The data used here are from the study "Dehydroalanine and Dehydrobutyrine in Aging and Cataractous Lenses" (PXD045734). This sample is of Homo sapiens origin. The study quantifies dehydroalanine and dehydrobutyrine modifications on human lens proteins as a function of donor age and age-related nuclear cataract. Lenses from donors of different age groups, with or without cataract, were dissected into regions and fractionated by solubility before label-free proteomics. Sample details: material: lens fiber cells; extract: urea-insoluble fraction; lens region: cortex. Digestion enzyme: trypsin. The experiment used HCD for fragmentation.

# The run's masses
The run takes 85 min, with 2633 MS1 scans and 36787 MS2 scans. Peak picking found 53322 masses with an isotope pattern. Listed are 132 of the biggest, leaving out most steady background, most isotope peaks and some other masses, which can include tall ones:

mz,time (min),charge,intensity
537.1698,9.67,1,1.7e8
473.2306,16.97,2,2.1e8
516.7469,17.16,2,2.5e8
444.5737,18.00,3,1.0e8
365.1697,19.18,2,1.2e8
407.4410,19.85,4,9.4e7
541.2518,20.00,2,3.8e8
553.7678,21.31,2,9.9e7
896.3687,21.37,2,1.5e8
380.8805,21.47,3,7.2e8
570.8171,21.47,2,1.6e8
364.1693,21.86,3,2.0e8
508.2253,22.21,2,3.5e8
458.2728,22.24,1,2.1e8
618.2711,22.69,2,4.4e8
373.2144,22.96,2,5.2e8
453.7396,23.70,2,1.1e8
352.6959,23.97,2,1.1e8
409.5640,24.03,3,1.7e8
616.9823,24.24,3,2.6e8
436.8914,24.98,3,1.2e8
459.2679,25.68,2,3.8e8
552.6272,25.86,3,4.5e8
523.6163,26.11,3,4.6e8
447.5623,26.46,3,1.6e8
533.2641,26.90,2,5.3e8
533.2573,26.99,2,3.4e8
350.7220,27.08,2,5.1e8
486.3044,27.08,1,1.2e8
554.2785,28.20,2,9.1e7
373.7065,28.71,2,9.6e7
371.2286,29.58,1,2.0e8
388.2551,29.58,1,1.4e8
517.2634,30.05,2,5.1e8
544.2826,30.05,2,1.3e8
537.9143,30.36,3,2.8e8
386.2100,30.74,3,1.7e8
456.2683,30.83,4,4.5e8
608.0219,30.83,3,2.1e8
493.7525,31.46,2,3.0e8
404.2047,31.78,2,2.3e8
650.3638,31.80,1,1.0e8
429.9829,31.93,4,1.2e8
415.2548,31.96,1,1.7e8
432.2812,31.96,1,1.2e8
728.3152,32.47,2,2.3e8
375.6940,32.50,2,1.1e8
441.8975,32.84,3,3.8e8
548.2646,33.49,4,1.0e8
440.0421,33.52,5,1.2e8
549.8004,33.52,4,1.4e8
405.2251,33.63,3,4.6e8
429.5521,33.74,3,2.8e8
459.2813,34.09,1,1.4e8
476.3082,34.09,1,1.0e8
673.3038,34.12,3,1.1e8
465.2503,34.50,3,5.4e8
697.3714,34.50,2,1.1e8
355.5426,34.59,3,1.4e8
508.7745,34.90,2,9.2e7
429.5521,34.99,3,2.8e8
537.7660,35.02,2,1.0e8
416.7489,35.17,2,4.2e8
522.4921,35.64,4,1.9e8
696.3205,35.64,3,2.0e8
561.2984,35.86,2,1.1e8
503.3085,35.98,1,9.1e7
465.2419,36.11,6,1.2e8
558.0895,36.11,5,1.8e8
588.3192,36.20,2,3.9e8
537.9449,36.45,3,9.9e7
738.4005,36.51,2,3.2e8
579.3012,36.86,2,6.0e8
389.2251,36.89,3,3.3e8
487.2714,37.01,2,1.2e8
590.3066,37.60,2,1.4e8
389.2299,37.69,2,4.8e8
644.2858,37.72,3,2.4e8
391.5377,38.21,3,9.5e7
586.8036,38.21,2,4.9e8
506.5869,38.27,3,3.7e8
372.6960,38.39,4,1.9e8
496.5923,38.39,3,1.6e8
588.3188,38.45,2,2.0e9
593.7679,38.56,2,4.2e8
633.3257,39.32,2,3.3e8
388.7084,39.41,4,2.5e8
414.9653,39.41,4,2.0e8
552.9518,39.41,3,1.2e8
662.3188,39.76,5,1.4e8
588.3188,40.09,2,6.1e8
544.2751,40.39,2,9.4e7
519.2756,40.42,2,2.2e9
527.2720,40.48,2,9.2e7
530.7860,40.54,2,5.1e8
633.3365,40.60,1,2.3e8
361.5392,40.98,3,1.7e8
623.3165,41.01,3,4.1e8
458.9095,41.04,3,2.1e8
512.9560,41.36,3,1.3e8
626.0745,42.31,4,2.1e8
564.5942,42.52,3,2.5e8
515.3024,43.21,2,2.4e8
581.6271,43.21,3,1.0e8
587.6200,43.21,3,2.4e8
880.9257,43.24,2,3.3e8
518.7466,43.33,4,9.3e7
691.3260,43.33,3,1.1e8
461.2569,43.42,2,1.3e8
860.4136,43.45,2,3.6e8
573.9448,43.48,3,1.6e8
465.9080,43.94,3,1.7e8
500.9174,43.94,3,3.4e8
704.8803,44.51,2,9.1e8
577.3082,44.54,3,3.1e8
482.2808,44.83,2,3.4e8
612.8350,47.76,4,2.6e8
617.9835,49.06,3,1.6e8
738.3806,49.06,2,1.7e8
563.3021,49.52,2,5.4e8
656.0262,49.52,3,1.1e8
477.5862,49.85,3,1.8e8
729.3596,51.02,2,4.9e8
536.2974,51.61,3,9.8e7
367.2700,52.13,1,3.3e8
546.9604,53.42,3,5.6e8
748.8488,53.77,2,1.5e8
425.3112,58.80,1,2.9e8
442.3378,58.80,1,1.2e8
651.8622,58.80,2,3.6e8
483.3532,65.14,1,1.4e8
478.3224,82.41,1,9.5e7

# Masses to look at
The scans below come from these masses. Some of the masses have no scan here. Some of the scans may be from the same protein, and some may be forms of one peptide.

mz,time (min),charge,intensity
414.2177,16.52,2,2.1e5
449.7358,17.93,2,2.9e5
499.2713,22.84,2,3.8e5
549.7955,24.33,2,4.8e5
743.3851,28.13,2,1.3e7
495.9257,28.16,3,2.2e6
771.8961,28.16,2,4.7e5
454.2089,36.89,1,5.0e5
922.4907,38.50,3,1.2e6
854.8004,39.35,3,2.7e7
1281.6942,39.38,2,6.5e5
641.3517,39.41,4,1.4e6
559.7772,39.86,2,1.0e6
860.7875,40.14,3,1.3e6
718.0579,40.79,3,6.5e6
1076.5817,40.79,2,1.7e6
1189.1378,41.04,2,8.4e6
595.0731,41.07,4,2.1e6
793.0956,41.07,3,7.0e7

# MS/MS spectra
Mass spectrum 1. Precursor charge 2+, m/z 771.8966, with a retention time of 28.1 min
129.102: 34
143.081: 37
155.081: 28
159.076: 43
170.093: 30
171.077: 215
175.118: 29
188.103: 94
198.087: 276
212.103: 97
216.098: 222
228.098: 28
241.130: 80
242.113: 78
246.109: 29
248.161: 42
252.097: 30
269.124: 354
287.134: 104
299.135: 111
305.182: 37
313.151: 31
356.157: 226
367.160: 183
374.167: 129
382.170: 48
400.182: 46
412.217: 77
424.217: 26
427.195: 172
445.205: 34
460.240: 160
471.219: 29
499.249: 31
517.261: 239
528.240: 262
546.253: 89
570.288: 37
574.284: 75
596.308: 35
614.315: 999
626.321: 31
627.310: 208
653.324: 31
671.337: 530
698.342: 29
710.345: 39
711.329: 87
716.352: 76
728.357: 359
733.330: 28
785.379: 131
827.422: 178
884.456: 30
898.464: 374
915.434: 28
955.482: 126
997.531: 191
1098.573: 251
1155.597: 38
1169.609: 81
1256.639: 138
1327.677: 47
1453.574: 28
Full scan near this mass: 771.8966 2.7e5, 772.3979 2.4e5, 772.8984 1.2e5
Fragment ions: y2 = 248.161, y4 = 460.240, y5 = 517.261, y6 = 614.315, y7 = 728.357, y8 = 827.422, y9 = 898.464, y10 = 997.531, y11 = 1098.573, y12 = 1169.609, y13 = 1256.639, y14 = 1327.677, b2 = 216.098, b3 = 287.134, b4 = 374.167, b5 = 445.205, b6 = 546.253, b8 = 716.352, y1-H2O = 129.102, y5-H2O = 499.249, y6-H2O = 596.308, y7-H2O = 710.345, y7-NH3 = 711.329, b2-H2O = 198.087, b3-H2O = 269.124, b4-H2O = 356.157, b5-H2O = 427.195, b6-H2O = 528.240, b7-H2O = 627.310, b8-H2O = 698.342, a2 = 188.103, int(PG) = 155.081, int(SA) = 159.076, int(NP) = 212.103, int(SAS-H2O) = 228.098, int(SAS) = 246.109, int(PGPD) = 367.160
Best candidate: (cam)-ASASATVAVNPGPDTK
Probability: 70%

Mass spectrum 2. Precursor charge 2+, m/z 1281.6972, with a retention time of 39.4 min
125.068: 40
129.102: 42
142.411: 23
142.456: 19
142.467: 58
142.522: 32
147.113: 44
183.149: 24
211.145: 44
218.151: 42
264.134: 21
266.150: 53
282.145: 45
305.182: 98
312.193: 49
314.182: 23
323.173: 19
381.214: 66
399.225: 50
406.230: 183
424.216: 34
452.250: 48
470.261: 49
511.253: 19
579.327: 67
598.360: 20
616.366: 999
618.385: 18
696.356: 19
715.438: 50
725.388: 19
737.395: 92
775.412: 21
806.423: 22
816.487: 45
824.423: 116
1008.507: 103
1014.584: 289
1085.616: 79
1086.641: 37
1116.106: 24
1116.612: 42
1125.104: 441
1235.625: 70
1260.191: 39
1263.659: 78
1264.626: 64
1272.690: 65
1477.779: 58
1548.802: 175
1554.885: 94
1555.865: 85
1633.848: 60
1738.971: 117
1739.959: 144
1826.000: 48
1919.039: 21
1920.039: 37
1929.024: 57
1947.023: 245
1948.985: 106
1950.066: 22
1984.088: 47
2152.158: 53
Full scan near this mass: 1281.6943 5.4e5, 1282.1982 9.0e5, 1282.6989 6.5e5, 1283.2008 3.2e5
Fragment ions: y1 = 147.113, y2 = 218.151, y3 = 305.182, y4 = 406.230, y6 = 616.366, y7 = 715.438, y8 = 816.487, y10 = 1014.584, y11 = 1085.616, y16 = 1554.885, y18 = 1738.971, y19 = 1826.000, y21 = 1984.088, y23 = 2152.158, y24++ = 1125.104, b4 = 314.182, b7 = 579.327, b9 = 737.395, b10 = 824.423, b12 = 1008.507, b17 = 1477.779, b18 = 1548.802, b22 = 1947.023, y1-H2O = 129.102, y6-H2O = 598.360, y24-H2O++ = 1116.106, b10-H2O = 806.423, b22-H2O = 1929.024, a22 = 1919.039, p-H2O++ = 1272.690, int(PI-CO) = 183.149, int(PI) = 211.145, int(PSP-H2O) = 264.134, int(APP) = 266.150, int(PSP) = 282.145, int(PIT) = 312.193, int(GAPP) = 323.173, int(PTTV) = 399.225, int(PGTTL) = 470.261, int(PPAGTS) = 511.253, y24-H2O++ isotope = 1116.612, a22 isotope = 1920.039
Best candidate: GKGAPPAGTSPSPGTTLAPTTVPITSAK
Probability: 99%

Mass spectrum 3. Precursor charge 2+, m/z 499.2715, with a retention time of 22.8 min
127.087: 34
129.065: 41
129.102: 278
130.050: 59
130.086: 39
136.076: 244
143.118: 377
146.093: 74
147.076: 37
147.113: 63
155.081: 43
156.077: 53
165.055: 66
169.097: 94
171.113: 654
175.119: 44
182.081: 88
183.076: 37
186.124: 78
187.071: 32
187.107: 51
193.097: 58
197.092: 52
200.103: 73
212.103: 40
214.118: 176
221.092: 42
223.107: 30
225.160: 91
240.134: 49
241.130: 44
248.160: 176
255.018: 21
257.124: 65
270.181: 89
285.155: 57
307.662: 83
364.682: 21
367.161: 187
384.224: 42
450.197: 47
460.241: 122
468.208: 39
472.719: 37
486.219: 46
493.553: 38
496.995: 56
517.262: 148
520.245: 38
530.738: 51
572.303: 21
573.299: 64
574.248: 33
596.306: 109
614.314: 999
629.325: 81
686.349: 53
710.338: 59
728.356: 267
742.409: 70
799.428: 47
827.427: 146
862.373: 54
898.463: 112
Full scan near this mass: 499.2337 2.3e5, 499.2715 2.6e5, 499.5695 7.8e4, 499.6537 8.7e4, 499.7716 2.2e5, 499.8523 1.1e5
Fragment ions: y1 = 147.113, y2 = 248.160, y4 = 460.241, y5 = 517.262, y6 = 614.314, y6++ = 307.662, y7 = 728.356, y7++ = 364.682, y8 = 827.427, y9 = 898.463, b2 = 171.113, b3 = 270.181, b4 = 384.224, y1-H2O = 129.102, y1-NH3 = 130.086, y6-H2O = 596.306, a2 = 143.118, int(PG-CO) = 127.087, int(PG) = 155.081, int(VN-CO) = 186.124, int(NP) = 212.103, int(VN) = 214.118, int(AVN) = 285.155, int(PGPD) = 367.161, int(PGPDT) = 468.208
Best candidate: VAVNPGPDTK
Probability: 99%

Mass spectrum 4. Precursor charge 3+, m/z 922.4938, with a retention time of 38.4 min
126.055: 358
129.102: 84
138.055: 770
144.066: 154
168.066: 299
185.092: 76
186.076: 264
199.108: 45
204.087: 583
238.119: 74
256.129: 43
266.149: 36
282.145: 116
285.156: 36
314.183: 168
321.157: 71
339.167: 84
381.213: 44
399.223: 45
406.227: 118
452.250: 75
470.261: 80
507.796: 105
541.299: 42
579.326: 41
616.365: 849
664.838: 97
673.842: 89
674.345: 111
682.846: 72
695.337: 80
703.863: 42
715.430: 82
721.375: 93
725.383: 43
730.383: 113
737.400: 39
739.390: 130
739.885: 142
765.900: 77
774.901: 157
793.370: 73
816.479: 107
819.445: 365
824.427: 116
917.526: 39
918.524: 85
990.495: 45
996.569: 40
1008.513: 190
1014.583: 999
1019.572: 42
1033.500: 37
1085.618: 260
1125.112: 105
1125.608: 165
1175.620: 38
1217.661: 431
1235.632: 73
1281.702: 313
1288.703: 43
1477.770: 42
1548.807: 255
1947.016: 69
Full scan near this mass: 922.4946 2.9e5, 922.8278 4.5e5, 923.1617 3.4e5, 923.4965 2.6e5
Fragment ions: y4 = 406.227, y6 = 616.365, y7 = 715.430, y8 = 816.479, y9 = 917.526, y10 = 1014.583, y10++ = 507.796, y11 = 1085.618, y24++ = 1125.112, b4 = 314.183, b7 = 579.326, b9 = 737.400, b10 = 824.427, b12 = 1008.513, b16++ = 682.846, b17 = 1477.770, b17++ = 739.390, b18 = 1548.807, b18++ = 774.901, b22 = 1947.016, y1-H2O = 129.102, y10-H2O = 996.569, b12-H2O = 990.495, b16-H2O++ = 673.842, b17-H2O++ = 730.383, b18-H2O++ = 765.900, HexNAc fragment = 138.055, HexNAc fragment = 144.066, HexNAc-2H2O = 168.066, HexNAc-H2O = 186.076, HexNAc = 204.087, Y0++ = 1281.702, int(SP) = 185.092, int(PT) = 199.108, int(PGT-H2O) = 238.119, int(PGT) = 256.129, int(APP) = 266.149, int(PSP) = 282.145, int(PSPG) = 339.167, int(PTTV) = 399.223, int(PGTTL) = 470.261, int(PGTTLA) = 541.299, b16-H2O++ isotope = 674.345, b17++ isotope = 739.885, y24++ isotope = 1125.608
Best candidate: GKGAPPAGTSPSPGTTLAPTTVPITSAK and O-linked sugar of composition HexNAc1 (+203.079 Da), position not fixed by the fragments
Probability: 90%

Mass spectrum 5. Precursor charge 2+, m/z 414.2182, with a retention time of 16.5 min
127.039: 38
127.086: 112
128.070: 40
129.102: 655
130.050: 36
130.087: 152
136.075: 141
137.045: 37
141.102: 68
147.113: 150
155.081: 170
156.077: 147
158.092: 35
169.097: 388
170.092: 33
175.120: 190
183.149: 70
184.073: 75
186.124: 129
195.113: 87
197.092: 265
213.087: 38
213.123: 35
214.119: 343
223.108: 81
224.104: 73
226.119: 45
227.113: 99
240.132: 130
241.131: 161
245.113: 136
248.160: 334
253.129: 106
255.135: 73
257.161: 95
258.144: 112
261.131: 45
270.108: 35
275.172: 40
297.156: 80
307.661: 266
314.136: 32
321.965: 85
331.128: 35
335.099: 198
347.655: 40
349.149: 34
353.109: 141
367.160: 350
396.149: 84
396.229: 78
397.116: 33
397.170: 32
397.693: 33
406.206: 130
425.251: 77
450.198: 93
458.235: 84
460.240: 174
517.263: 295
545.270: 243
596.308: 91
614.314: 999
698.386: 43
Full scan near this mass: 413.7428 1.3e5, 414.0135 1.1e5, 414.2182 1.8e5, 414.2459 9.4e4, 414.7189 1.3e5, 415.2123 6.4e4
Relative to scan 3, this peptide measures about 170.11 Da lighter. Shared peaks include scan 3's y1, y2, y4, y5, y6 and y6++. Moved by the same mass: that scan's b4 to 214.119 (b2 here).
Fragment ions: y1 = 147.113, y2 = 248.160, y4 = 460.240, y5 = 517.263, y6 = 614.314, y6++ = 307.661, b2 = 214.119, y1-H2O = 129.102, y1-NH3 = 130.087, y6-H2O = 596.308, b2-NH3 = 197.092, a2 = 186.124, int(GPD) = 270.108, int(PDT) = 314.136, int(PGPD) = 367.160
Best candidate: VNPGPDTK
Probability: 98%

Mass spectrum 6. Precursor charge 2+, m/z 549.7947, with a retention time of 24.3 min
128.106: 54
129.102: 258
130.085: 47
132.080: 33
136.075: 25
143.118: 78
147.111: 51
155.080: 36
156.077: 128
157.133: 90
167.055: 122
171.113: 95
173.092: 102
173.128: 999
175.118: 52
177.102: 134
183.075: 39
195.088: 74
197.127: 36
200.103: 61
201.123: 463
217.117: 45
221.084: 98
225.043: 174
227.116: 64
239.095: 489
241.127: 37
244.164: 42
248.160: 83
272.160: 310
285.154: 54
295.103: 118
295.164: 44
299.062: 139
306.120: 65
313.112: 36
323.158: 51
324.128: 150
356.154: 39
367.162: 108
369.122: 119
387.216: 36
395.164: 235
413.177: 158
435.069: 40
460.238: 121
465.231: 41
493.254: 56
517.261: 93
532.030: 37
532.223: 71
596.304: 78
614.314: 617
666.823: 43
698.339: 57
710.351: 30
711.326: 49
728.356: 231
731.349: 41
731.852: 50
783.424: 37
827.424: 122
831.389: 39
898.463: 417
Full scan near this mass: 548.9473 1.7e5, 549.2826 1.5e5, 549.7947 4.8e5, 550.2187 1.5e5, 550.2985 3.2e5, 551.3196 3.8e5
Compared with scan 3, the neutral mass is about 101.05 Da heavier. Recurring here: that scan's y1, y2, y4, y5, y6, y7, y8 and y9. Shifted by that mass: that scan's b2 to 272.160 (b3 here).
Fragment ions: y1 = 147.111, y2 = 248.160, y4 = 460.238, y5 = 517.261, y6 = 614.314, y7 = 728.356, y8 = 827.424, y9 = 898.463, b2 = 201.123, b3 = 272.160, y1-H2O = 129.102, y1-NH3 = 130.085, y6-H2O = 596.304, y7-H2O = 710.351, y7-NH3 = 711.326, a2 = 173.128, a3 = 244.164, int(VA-CO) = 143.118, int(PG) = 155.080, int(VA) = 171.113, int(AVN) = 285.154, int(PGPD) = 367.162
Best candidate: TVAVNPGPDTK
Probability: 99%

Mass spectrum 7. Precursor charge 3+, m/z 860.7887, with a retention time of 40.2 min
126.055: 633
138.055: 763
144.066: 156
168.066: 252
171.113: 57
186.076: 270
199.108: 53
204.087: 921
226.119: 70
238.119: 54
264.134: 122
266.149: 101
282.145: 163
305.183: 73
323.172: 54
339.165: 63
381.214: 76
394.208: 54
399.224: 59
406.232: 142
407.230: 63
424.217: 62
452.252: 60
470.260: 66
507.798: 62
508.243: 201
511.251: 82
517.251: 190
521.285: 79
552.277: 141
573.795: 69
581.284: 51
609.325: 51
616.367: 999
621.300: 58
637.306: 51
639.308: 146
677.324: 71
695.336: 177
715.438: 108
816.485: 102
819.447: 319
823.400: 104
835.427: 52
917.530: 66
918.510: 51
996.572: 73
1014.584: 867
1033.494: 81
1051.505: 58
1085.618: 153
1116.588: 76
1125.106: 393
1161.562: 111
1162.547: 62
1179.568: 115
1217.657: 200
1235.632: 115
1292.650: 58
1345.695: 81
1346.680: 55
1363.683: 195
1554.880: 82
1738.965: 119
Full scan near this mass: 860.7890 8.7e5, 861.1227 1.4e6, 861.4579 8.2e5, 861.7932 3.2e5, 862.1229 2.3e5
Fragment ions: no ion series assigned
Best candidate: no reliable match

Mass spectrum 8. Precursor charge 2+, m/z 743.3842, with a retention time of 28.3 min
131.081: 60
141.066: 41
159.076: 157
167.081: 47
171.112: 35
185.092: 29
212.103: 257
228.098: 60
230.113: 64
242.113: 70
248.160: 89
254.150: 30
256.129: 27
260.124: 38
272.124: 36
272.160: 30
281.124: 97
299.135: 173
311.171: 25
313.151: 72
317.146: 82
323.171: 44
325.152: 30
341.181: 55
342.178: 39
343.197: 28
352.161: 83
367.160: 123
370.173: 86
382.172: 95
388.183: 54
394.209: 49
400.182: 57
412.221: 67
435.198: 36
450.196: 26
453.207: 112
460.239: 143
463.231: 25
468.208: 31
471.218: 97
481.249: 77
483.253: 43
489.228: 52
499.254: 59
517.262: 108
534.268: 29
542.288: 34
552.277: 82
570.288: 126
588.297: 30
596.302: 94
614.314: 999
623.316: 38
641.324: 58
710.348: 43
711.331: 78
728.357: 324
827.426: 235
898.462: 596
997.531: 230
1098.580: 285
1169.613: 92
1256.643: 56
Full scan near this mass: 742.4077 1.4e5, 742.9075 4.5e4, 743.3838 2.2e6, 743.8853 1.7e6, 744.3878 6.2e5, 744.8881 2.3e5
Against scan 6, this peptide measures about 387.18 Da heavier. Recurring here: that scan's y2, y4, y5, y6, y7, y8 and y9. Shifted by that mass: that scan's b2 to 588.297 (b7 here).
Fragment ions: y2 = 248.160, y4 = 460.239, y5 = 517.262, y6 = 614.314, y7 = 728.357, y8 = 827.426, y9 = 898.462, y10 = 997.531, y11 = 1098.580, y12 = 1169.613, y13 = 1256.643, b2 = 159.076, b3 = 230.113, b4 = 317.146, b5 = 388.183, b6 = 489.228, b7 = 588.297, y5-H2O = 499.254, y6-H2O = 596.302, y7-H2O = 710.348, y7-NH3 = 711.331, b2-H2O = 141.066, b3-H2O = 212.103, b4-H2O = 299.135, b5-H2O = 370.173, b6-H2O = 471.218, b7-H2O = 570.288, b8-H2O = 641.324, a2 = 131.081, int(VA) = 171.112, int(SAT-H2O) = 242.113, int(ATV-H2O) = 254.150, int(SAT) = 260.124, int(ATV) = 272.160, int(VNP) = 311.171, int(ATVA) = 343.197, int(PGPD) = 367.160, int(PGPDT) = 468.208
Best candidate: ASASATVAVNPGPDTK
Probability: 99%

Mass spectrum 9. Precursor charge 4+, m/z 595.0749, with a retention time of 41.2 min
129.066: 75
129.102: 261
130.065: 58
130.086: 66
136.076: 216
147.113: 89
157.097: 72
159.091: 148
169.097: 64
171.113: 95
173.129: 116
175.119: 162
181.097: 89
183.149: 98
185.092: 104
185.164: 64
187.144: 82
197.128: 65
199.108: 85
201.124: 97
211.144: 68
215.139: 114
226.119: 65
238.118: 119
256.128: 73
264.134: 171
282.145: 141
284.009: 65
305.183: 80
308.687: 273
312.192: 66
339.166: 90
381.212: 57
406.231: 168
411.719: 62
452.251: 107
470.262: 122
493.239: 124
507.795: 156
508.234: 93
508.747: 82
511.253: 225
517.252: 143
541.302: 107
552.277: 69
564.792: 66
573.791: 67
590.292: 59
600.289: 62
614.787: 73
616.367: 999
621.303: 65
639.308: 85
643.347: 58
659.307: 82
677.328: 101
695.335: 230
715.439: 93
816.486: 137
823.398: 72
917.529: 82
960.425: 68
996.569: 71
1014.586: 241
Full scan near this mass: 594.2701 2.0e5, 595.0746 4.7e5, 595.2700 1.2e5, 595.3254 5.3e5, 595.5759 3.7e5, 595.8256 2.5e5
Relative to scan 2, this peptide measures about 185.11 Da lighter. The peaks in common include that scan's y1, y3, y4, y6, y7, y8 and y10. Shifted by that mass: scan 2's b9 to 552.277 (b7 here), b10 to 639.308 (b8 here), b12 to 823.398 (b10 here).
Fragment ions: y1 = 147.113, y3 = 305.183, y4 = 406.231, y6 = 616.367, y6++ = 308.687, y7 = 715.439, y8 = 816.486, y9 = 917.529, y10 = 1014.586, y10++ = 507.795, b2 = 129.066, b3 = 226.119, b7 = 552.277, b8 = 639.308, b10 = 823.398, y1-H2O = 129.102, y1-NH3 = 130.086, y2-NH3 = 201.124, y10-H2O = 996.569, b8-H2O = 621.303, int(PGT-H2O) = 238.118, int(PGT) = 256.128, int(PSP-H2O) = 264.134, int(PSP) = 282.145, int(PIT) = 312.192, int(PSPG) = 339.166, int(PGTTL) = 470.262, int(PPAGTS) = 511.253, int(PGTTLA) = 541.302
Best candidate: GAPPAGTSPSPGTTLAPTTVPITSAK
Probability: 99%

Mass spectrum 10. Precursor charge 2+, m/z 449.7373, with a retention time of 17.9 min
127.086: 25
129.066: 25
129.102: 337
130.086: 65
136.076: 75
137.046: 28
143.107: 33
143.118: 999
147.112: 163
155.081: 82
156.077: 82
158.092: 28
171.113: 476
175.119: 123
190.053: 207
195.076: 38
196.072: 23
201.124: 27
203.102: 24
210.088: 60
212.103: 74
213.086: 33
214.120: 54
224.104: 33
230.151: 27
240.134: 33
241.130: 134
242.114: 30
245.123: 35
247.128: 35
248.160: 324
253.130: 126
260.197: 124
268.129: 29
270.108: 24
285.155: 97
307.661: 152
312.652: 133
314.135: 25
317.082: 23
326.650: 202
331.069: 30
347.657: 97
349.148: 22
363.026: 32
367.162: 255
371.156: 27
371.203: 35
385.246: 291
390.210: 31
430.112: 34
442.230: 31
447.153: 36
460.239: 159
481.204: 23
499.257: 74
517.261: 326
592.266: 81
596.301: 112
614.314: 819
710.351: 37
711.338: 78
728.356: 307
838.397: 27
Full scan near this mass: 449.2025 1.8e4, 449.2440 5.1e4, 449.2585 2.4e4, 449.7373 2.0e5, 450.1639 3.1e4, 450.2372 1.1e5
Compared with scan 5, the neutral mass is about 71.04 Da heavier. Recurring here: scan 5's y1, y2, y4, y5, y6 and y6++. Moved by the same mass: that scan's b2 to 285.155 (b3 here).
Fragment ions: y1 = 147.112, y2 = 248.160, y4 = 460.239, y5 = 517.261, y6 = 614.314, y6++ = 307.661, y7 = 728.356, b2 = 171.113, b3 = 285.155, y1-H2O = 129.102, y1-NH3 = 130.086, y2-H2O = 230.151, y4-H2O = 442.230, y6-H2O = 596.301, y7-H2O = 710.351, b3-NH3 = 268.129, a2 = 143.118, int(PG-CO) = 127.086, int(PG) = 155.081, int(NP) = 212.103, int(PD) = 213.086, int(VN) = 214.120, int(GPD) = 270.108, int(PDT) = 314.135, int(PGPD) = 367.162, int(GPDT) = 371.156
Best candidate: AVNPGPDTK
Probability: 99%

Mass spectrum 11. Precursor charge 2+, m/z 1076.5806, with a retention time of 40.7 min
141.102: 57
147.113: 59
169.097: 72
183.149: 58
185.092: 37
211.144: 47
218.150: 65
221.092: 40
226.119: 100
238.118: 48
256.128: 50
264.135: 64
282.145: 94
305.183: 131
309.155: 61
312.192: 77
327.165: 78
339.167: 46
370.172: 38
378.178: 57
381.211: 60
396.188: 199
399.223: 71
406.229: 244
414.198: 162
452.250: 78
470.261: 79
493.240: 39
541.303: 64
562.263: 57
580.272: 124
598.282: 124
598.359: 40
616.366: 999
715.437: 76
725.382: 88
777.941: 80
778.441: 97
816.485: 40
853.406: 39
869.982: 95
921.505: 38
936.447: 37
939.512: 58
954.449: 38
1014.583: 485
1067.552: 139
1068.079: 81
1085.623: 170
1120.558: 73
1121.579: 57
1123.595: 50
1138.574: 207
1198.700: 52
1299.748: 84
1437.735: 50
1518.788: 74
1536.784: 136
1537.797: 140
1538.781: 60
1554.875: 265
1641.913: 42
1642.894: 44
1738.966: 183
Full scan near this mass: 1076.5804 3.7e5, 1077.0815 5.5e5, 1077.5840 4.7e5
Against scan 9, this peptide measures about 225.12 Da lighter. The peaks in common include that scan's y1, y3, y4, y6, y7, y8 and y10. Moved by the same mass: scan 9's b10 to 598.282 (b7 here).
Fragment ions: y1 = 147.113, y2 = 218.150, y3 = 305.183, y4 = 406.229, y6 = 616.366, y7 = 715.437, y8 = 816.485, y10 = 1014.583, y11 = 1085.623, y12 = 1198.700, y13 = 1299.748, y16 = 1554.875, y16++ = 777.941, y17 = 1641.913, y18 = 1738.966, y18++ = 869.982, b2 = 169.097, b3 = 226.119, b4 = 327.165, b5 = 414.198, b7 = 598.282, b10 = 853.406, b11 = 954.449, b13 = 1138.574, b16 = 1437.735, b17 = 1536.784, y6-H2O = 598.359, b4-H2O = 309.155, b5-H2O = 396.188, b6-H2O = 493.240, b7-H2O = 580.272, b11-H2O = 936.447, b13-H2O = 1120.558, b17-H2O = 1518.788, a2 = 141.102, p-NH3++ = 1068.079, int(PI-CO) = 183.149, int(SP) = 185.092, int(PI) = 211.144, int(PGT-H2O) = 238.118, int(PGT) = 256.128, int(PSP-H2O) = 264.135, int(PSP) = 282.145, int(PIT) = 312.192, int(PSPG) = 339.167, int(PTTV) = 399.223, int(PGTTL) = 470.261, y16++ isotope = 778.441, b17 isotope = 1537.797
Best candidate: PAGTSPSPGTTLAPTTVPITSAK
Probability: 99%

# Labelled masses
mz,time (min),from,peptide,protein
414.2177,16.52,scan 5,VNPGPDTK,CRYBB1
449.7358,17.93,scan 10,AVNPGPDTK,CRYBB1
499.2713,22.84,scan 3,VAVNPGPDTK,CRYBB1
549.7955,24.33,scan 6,TVAVNPGPDTK,CRYBB1
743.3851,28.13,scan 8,ASASATVAVNPGPDTK,CRYBB1
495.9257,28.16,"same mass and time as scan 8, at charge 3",ASASATVAVNPGPDTK,CRYBB1
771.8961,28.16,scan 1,(cam)-ASASATVAVNPGPDTK (uncertain),"CRYBB1, if the peptide is right"
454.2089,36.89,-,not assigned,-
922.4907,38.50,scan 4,"GKGAPPAGTSPSPGTTLAPTTVPITSAK, carrying O-linked sugar of composition HexNAc1 (+203.079 Da) at an undetermined site",CRYBB1
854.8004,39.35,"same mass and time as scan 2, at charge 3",GKGAPPAGTSPSPGTTLAPTTVPITSAK,CRYBB1
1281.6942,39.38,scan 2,GKGAPPAGTSPSPGTTLAPTTVPITSAK,CRYBB1
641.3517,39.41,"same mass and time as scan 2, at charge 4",GKGAPPAGTSPSPGTTLAPTTVPITSAK,CRYBB1
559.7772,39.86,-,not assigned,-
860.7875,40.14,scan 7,not assigned,-
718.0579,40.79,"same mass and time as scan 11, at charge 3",PAGTSPSPGTTLAPTTVPITSAK,CRYBB1
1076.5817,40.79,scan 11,PAGTSPSPGTTLAPTTVPITSAK,CRYBB1
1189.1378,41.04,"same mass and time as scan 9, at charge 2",GAPPAGTSPSPGTTLAPTTVPITSAK,CRYBB1
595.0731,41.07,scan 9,GAPPAGTSPSPGTTLAPTTVPITSAK,CRYBB1
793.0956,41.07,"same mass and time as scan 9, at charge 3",GAPPAGTSPSPGTTLAPTTVPITSAK,CRYBB1

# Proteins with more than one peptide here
- Scans 2, 3, 4, 5, 6, 8, 9, 10 and 11: 8 peptides of Beta-crystallin B1 (CRYBB1, P53674). These scans cover residues 7-50 of its 252 residues. Scan 1 may belong here too.